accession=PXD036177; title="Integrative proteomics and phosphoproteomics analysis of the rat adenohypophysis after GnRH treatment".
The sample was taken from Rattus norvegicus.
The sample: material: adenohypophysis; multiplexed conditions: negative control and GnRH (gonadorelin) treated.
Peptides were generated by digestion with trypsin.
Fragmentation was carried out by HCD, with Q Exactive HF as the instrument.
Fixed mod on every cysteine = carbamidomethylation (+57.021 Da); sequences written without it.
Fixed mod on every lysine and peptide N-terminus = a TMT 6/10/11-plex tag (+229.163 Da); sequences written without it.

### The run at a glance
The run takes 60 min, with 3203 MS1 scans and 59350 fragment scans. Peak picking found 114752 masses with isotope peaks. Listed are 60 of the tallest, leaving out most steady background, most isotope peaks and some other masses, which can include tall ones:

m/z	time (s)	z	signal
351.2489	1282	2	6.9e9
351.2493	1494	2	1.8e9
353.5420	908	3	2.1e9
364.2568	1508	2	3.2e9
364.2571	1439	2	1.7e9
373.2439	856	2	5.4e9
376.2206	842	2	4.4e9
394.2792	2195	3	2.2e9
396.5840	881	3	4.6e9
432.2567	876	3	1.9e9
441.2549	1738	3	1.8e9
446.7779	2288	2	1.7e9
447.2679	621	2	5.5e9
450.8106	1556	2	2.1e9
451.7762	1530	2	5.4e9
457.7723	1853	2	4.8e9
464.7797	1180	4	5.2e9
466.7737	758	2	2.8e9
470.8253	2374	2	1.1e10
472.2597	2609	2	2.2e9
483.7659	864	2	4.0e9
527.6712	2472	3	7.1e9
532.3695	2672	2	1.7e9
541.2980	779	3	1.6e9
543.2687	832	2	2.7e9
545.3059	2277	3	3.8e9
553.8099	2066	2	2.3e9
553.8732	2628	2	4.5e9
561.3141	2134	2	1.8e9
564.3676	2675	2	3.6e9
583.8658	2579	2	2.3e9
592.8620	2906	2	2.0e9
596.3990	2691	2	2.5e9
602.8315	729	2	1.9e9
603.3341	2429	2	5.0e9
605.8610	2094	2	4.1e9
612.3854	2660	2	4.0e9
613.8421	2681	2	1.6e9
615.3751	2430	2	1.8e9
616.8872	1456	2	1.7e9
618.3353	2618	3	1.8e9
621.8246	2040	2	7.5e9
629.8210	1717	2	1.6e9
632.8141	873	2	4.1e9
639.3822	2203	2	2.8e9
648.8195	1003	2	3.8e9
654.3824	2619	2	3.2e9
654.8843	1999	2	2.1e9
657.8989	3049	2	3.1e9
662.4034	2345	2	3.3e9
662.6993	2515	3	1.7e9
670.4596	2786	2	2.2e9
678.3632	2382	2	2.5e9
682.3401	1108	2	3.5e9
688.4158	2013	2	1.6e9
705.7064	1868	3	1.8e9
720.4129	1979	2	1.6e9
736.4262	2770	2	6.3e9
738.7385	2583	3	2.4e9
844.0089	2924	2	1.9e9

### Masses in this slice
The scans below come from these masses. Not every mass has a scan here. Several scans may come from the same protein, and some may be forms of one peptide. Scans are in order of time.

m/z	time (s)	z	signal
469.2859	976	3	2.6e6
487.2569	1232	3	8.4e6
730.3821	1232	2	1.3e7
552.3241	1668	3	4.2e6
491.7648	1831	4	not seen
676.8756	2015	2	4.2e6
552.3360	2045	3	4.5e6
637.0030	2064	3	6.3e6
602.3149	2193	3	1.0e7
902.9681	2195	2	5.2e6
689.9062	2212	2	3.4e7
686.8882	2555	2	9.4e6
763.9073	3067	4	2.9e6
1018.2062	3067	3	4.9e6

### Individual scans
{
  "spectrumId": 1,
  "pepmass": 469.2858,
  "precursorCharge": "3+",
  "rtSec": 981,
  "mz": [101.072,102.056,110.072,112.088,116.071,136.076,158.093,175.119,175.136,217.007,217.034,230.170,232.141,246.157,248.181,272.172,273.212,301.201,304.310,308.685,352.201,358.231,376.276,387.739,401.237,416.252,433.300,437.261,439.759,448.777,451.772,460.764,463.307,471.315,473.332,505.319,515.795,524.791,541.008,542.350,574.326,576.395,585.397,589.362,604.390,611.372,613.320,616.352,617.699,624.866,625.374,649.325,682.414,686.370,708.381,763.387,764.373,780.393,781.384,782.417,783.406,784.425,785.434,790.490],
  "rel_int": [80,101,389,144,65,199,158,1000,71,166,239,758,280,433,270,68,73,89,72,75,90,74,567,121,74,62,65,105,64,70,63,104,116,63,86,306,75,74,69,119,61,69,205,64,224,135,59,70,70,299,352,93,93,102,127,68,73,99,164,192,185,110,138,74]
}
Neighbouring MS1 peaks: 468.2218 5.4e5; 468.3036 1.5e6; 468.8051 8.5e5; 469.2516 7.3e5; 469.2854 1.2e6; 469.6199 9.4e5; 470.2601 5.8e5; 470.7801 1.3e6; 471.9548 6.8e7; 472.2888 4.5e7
Assigned peaks: 376.276 y1, 505.319 y2, 604.390 y3, 790.490 y5, 308.685 b3^2, 352.201 b4^2, 515.795 b7^2, 686.370 b4-NH3, 785.434 b5-NH3, 102.056 imm(E), 112.088 imm(R-NH3), 230.170 cleaved tag
What it could be:
1. RTESVVEK (0.99)

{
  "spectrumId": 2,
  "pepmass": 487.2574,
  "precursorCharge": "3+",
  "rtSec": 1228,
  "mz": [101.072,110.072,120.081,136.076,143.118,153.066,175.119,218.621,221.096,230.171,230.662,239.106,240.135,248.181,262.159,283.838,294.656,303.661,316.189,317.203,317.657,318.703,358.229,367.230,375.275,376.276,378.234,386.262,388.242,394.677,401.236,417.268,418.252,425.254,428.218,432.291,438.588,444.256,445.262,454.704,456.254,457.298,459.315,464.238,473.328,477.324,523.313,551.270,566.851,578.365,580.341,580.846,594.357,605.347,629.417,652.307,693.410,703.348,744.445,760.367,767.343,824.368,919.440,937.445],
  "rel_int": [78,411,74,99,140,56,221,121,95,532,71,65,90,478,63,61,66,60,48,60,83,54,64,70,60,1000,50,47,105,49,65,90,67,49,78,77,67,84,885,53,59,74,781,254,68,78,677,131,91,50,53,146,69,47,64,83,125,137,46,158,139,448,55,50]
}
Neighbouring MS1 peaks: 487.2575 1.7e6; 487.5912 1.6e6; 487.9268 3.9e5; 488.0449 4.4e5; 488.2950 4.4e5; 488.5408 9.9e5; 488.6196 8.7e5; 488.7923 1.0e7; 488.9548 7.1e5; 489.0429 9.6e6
Assigned peaks: 376.276 y1, 523.313 y2, 262.159 y2^2, 318.703 y3^2, 693.410 y4, 317.203 b1, 464.238 b2, 551.270 b3, 652.307 b4, 767.343 b5, 824.368 b6, 937.445 b7, 459.315 y2-CH4SO, 629.417 y4-CH4SO, 744.445 y5-CH4SO, 703.348 b5-CH4SO, 760.367 b6-CH4SO, 919.440 b7-H2O, 230.171 cleaved tag
What it could be:
1. SM[Oxidation]STDGLM[Oxidation]K (0.99)

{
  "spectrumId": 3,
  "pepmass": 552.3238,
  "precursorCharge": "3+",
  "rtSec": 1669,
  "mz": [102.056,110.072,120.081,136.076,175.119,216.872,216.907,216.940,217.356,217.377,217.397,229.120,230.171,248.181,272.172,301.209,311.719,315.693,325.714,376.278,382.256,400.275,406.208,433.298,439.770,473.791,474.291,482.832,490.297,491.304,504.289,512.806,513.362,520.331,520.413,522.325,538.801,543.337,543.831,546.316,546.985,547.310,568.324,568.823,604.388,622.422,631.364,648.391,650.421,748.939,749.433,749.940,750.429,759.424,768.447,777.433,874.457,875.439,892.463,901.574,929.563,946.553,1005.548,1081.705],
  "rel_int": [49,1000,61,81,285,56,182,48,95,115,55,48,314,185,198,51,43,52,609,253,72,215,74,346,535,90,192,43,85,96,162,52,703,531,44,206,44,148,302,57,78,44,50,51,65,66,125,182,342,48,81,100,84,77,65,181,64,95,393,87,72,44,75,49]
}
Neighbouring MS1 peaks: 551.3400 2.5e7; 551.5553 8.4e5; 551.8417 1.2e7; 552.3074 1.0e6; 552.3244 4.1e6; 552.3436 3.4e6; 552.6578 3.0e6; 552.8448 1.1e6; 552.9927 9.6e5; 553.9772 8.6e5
Assigned peaks: 376.278 y1, 433.298 y2, 520.331 y3, 648.391 y4, 777.433 y5, 892.463 y6, 1005.548 y7, 301.209 b1, 400.275 b2, 513.362 b3, 650.421 b4, 325.714 b4^2, 382.256 b5^2, 439.770 b6^2, 504.289 b7^2, 568.324 b8^2, 631.364 y4-NH3, 315.693 y4-H2O^2, 759.424 y5-H2O, 874.457 y6-H2O, 875.439 y6-NH3, 622.422 a4, 546.316 p-H2O^3, 229.120 int. ID, 102.056 imm(E), 110.072 imm(H), 230.171 cleaved tag, 568.823 b8^2 iso1
What it could be:
1. AVIHIDEQSGK (0.99)

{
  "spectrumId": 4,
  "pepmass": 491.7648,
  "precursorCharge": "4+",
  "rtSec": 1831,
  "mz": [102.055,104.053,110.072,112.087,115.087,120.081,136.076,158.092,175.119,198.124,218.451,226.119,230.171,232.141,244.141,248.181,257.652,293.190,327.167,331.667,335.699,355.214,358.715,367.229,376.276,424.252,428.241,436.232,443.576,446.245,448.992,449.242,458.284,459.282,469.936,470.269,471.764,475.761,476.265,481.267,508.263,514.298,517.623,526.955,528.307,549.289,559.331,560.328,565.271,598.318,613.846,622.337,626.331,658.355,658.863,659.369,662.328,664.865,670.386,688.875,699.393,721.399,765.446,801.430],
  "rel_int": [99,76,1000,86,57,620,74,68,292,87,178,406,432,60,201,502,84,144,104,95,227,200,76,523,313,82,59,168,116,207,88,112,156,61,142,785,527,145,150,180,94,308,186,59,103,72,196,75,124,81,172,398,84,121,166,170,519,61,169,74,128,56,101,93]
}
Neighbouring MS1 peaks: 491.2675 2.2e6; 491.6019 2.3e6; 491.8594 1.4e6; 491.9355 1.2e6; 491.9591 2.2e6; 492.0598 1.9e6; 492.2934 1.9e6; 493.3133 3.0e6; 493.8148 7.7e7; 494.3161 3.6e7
Assigned peaks: no ion series assigned
What it could be: no reliable match

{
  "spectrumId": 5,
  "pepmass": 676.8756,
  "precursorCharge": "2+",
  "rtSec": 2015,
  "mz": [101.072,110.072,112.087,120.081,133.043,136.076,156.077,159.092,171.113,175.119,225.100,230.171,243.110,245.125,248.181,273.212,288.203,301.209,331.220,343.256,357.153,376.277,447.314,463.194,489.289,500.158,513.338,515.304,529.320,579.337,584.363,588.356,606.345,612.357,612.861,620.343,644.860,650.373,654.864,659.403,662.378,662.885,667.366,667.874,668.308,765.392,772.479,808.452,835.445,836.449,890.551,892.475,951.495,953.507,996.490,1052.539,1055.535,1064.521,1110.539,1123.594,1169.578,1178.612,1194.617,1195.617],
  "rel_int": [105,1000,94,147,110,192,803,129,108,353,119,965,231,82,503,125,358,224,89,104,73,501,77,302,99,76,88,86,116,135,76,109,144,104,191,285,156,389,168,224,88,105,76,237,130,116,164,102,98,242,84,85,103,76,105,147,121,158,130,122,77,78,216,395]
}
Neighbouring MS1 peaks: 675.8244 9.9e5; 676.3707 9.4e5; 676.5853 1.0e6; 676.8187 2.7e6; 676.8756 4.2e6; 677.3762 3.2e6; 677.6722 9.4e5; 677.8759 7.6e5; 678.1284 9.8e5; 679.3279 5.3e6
Assigned peaks: 175.119 y1, 765.392 y6, 951.495 y8, 1052.539 y9, 301.209 b1, 489.289 b3, 588.356 b4, 659.403 b5, 772.479 b6, 245.125 y2-NH3, 463.194 y3-NH3, 273.212 a1, 667.874 p-H2O^2, 112.087 imm(R-NH3), 159.092 imm(W), 230.171 cleaved tag
What it could be:
1. ATSVALTW[Dioxidation]SR (0.90)

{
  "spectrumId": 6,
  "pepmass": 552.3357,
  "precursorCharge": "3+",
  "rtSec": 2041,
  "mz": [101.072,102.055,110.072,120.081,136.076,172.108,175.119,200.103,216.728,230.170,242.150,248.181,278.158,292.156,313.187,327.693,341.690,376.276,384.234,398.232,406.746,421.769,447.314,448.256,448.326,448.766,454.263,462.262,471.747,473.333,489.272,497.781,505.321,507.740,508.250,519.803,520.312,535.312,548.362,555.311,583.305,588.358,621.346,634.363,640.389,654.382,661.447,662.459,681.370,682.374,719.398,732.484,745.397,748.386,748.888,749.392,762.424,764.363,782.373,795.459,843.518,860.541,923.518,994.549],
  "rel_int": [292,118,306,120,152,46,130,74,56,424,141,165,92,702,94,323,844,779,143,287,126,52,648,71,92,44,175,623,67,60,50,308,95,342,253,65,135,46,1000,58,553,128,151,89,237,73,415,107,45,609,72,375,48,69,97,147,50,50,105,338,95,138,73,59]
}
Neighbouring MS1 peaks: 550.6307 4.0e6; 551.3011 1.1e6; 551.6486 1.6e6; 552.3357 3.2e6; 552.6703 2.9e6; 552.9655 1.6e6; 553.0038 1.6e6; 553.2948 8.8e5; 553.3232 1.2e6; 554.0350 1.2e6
Assigned peaks: 376.276 y1, 447.314 y2, 548.362 y3, 661.447 y4, 732.484 y5, 860.541 y6, 454.263 b2, 583.305 b3, 292.156 b3^2, 682.374 b4, 341.690 b4^2, 795.459 b5, 398.232 b5^2, 923.518 b6, 462.262 b6^2, 994.549 b7, 497.781 b7^2, 843.518 y6-NH3, 421.769 y6-H2O^2, 489.272 b7-NH3^2, 555.311 a3, 654.382 a4, 172.108 int. QA-CO, 200.103 int. QA, 242.150 int. IQ, 313.187 int. IQA, 101.072 imm(Q), 102.055 imm(E), 110.072 imm(H), 230.170 cleaved tag
What it could be:
1. SHEVIQALTAK (0.99)

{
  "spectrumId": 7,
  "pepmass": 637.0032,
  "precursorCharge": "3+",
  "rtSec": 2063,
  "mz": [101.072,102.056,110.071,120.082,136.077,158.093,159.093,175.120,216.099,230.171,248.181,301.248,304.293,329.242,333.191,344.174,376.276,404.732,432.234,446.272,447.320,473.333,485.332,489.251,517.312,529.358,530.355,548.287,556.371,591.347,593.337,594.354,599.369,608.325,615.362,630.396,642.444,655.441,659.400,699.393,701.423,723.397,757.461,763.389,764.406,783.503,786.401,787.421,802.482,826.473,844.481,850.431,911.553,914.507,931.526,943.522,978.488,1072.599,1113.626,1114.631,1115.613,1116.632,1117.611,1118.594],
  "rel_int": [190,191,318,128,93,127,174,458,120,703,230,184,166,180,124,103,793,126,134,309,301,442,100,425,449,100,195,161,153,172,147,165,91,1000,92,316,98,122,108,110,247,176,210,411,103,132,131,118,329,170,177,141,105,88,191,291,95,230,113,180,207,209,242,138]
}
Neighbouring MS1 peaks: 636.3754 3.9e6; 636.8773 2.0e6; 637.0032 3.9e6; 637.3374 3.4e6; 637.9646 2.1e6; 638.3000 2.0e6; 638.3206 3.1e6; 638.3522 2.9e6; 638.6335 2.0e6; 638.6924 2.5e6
Assigned peaks: 175.120 y1, 333.191 y3, 446.272 y4, 517.312 y5, 630.396 y6, 701.423 y7, 802.482 y8, 931.526 y9, 591.347 b3, 763.389 b5, 850.431 b6, 978.488 b7, 158.093 y1-NH3, 914.507 y9-NH3, 699.393 b5-CH4SO, 101.072 imm(Q), 102.056 imm(E), 230.171 cleaved tag
What it could be:
1. M[Oxidation]ITGDSQETAIAIASR (0.99)
Looks chimeric with: VGVAVQQWR (2+, m/z 636.38): 485.332 b3, 556.371 b4, 655.441 b5, 787.421 y6, 911.553 b7

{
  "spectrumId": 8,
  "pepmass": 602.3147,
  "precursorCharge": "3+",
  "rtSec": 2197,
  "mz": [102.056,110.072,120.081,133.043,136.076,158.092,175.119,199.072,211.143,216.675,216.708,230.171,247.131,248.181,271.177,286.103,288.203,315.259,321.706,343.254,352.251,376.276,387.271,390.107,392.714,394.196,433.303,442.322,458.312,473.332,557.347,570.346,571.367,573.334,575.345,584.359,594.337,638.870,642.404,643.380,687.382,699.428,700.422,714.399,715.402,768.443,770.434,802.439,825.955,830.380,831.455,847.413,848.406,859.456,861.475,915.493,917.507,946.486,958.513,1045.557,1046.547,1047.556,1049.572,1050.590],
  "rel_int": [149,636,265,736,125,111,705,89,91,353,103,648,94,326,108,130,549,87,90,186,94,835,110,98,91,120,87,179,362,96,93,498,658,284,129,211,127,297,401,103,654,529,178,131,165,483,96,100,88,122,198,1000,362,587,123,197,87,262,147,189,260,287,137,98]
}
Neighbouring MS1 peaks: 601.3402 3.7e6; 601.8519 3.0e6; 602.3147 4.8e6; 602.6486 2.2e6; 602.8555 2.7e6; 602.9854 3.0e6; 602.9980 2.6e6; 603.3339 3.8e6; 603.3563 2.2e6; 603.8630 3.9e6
Assigned peaks: 175.119 y1, 288.203 y2, 387.271 y3, 458.312 y4, 573.334 y5, 687.382 y6, 847.413 y7, 946.486 y8, 343.254 b1, 442.322 b2, 571.367 b3, 642.404 b4, 699.428 b5, 859.456 b6, 958.513 b7, 158.092 y1-NH3, 271.177 y2-NH3, 830.380 y7-NH3, 315.259 a1, 390.107 int. CND, 102.056 imm(E), 133.043 imm(C(cam)), 230.171 cleaved tag
What it could be:
1. IVEAGCVCNDAVIR (0.99)

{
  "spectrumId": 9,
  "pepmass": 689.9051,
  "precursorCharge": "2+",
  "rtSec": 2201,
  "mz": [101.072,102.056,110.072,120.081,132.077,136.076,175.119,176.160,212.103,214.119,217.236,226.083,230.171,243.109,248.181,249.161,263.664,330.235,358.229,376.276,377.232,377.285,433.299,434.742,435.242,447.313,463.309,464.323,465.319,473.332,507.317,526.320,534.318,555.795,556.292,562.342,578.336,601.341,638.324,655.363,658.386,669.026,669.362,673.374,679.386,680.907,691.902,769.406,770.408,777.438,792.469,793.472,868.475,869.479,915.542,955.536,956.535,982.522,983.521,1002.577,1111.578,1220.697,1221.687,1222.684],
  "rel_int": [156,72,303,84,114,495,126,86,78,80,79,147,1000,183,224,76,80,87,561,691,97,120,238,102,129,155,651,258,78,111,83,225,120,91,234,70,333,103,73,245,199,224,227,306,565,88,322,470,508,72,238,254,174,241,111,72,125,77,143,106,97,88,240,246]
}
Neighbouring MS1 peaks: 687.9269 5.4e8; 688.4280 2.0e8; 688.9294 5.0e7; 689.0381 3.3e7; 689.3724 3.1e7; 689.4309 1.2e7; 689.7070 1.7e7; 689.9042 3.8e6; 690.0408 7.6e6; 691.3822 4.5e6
Assigned peaks: 376.276 y1, 447.313 y2, 915.542 y6, 1002.577 y7, 377.232 b1, 680.907 p-H2O^2, 102.056 imm(E), 120.081 imm(F), 230.171 cleaved tag
What it could be:
1. FSPIEEAK (0.90)

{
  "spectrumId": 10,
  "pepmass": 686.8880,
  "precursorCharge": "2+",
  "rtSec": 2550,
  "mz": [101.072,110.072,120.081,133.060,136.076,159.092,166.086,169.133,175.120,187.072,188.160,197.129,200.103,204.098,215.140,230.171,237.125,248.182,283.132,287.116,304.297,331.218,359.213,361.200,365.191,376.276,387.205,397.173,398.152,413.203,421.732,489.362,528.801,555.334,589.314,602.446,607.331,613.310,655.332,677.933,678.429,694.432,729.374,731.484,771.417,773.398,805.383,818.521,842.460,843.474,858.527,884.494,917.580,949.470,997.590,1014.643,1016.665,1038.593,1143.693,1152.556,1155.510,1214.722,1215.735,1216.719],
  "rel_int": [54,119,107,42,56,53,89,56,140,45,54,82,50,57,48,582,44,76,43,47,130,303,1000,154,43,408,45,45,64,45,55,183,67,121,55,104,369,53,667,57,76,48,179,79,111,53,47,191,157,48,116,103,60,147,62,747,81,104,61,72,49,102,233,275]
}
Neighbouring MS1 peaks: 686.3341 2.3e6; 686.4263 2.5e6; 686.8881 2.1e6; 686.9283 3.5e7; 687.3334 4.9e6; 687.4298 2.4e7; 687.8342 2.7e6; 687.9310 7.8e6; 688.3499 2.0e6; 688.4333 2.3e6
Assigned peaks: no ion series assigned
What it could be: unassigned

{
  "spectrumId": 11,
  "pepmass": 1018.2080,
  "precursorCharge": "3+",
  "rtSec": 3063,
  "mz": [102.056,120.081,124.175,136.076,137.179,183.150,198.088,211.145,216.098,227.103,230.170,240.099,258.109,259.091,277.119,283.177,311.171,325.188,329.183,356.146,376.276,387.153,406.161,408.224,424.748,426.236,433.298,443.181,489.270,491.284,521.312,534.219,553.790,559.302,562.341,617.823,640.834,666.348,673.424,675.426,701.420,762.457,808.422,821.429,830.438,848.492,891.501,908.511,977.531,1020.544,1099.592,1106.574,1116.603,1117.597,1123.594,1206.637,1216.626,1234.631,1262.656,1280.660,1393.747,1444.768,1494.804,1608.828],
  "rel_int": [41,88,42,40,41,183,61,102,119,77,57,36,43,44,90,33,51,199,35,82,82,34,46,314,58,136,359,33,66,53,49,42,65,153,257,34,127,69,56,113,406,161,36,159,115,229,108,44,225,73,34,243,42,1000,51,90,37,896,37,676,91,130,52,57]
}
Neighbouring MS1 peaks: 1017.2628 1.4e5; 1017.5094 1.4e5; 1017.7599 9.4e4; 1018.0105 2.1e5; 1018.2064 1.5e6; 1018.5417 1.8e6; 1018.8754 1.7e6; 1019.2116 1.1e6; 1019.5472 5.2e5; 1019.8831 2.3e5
Assigned peaks: 376.276 y1, 433.298 y2, 562.341 y3, 675.426 y4, 762.457 y5, 891.501 y6, 1020.544 y7, 1117.597 y8, 559.302 y8^2, 1280.660 y9, 640.834 y9^2, 1393.747 y10, 1494.804 y11, 1608.828 y12, 491.284 b3, 701.420 b5, 848.492 b6, 977.531 b7, 1106.574 b8, 1234.631 b9, 1444.768 b11, 1099.592 y8-H2O, 1262.656 y9-H2O, 1216.626 b9-H2O, 673.424 a5, 1206.637 a9, 183.150 int. PI-CO, 198.088 int. NT-H2O, 211.145 int. PI, 216.098 int. NT, 227.103 int. PE, 240.099 int. EQ-H2O, 258.109 int. EQ, 259.091 int. EE, 277.119 int. FE, 311.171 int. INT-H2O, 325.188 int. PIN, 329.183 int. INT, 356.146 int. PEE, 387.153 int. EEQ, 406.161 int. FEE, 426.236 int. PINT, 443.181 int. PEES, 534.219 int. FEEQ, 102.056 imm(E), 120.081 imm(F), 136.076 imm(Y), 230.170 cleaved tag
What it could be:
1. GFGPIFEEQPINTIYPEESLEGK (0.99)

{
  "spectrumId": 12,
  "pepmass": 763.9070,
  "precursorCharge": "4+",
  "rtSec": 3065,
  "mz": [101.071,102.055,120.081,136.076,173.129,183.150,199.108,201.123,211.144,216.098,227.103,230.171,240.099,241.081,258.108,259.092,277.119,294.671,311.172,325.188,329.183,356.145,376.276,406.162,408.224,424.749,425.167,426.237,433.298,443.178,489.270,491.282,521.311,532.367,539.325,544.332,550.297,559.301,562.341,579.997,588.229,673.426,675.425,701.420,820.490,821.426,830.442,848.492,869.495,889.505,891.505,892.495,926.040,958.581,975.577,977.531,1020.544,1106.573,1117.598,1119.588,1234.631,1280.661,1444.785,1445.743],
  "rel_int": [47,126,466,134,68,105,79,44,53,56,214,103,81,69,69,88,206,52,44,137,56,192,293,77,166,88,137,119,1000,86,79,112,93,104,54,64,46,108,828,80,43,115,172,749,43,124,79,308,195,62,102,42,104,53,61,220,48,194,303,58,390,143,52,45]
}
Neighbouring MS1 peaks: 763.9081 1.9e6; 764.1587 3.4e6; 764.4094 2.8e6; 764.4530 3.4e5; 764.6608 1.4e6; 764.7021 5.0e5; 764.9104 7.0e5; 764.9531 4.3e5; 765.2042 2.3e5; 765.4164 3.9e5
The same neutral mass as scan 11, at another charge and at about the same time. The peaks in common include that scan's y2, y3, y4, y6, y7, y8, y8^2 and y9.
Assigned peaks: 376.276 y1, 433.298 y2, 562.341 y3, 675.425 y4, 891.505 y6, 1020.544 y7, 1117.598 y8, 559.301 y8^2, 1280.661 y9, 491.282 b3, 701.420 b5, 848.492 b6, 977.531 b7, 1106.573 b8, 1234.631 b9, 544.332 y3-H2O, 550.297 y8-H2O^2, 673.426 a5, 820.490 a6, 173.129 int. SL-CO, 183.150 int. PI-CO, 199.108 int. PE-CO, 201.123 int. SL, 211.144 int. PI, 216.098 int. NT, 227.103 int. PE, 240.099 int. EQ-H2O, 241.081 int. EE-H2O, 258.108 int. EQ, 259.092 int. EE, 277.119 int. FE, 311.172 int. INT-H2O, 325.188 int. PIN, 329.183 int. INT, 356.145 int. PEE, 406.162 int. FEE, 426.237 int. PINT, 443.178 int. PEES, 101.071 imm(Q), 102.055 imm(E), 120.081 imm(F), 136.076 imm(Y), 230.171 cleaved tag
What it could be:
1. GFGPIFEEQPINTIYPEESLEGK (0.99)

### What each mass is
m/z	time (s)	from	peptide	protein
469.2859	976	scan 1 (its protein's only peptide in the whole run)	RTESVVEK	Plxnd1 (rests on one peptide)
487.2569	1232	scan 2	SM[Oxidation]STDGLM[Oxidation]K	Cs
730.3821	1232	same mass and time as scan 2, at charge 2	SM[Oxidation]STDGLM[Oxidation]K	Cs
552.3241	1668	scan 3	AVIHIDEQSGK	Polr3a
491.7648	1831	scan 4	unknown	-
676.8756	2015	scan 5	ATSVALTW[Dioxidation]SR	Cntn1
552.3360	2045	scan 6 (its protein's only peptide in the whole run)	SHEVIQALTAK	Amdhd2 (rests on one peptide)
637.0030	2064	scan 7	M[Oxidation]ITGDSQETAIAIASR	Atp2c1
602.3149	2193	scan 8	IVEAGCVCNDAVIR	Atp2c1
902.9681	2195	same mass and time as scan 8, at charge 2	IVEAGCVCNDAVIR	Atp2c1
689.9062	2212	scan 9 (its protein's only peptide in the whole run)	FSPIEEAK	Bsn (rests on one peptide)
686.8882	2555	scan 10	unknown	-
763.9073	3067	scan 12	GFGPIFEEQPINTIYPEESLEGK	Cntn1
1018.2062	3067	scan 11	GFGPIFEEQPINTIYPEESLEGK	Cntn1

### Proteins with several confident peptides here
- Scans 5, 11 and 12: 2 peptides of Contactin-1 (Cntn1, Q63198). These scans cover residues 38-60 and 619-628 of its 1021 residues.
- Scans 7 and 8: 2 peptides of Calcium-transporting ATPase type 2C member 1 (Atp2c1, Q64566). These scans cover residues 404-417 and 568-583 of its 919 residues.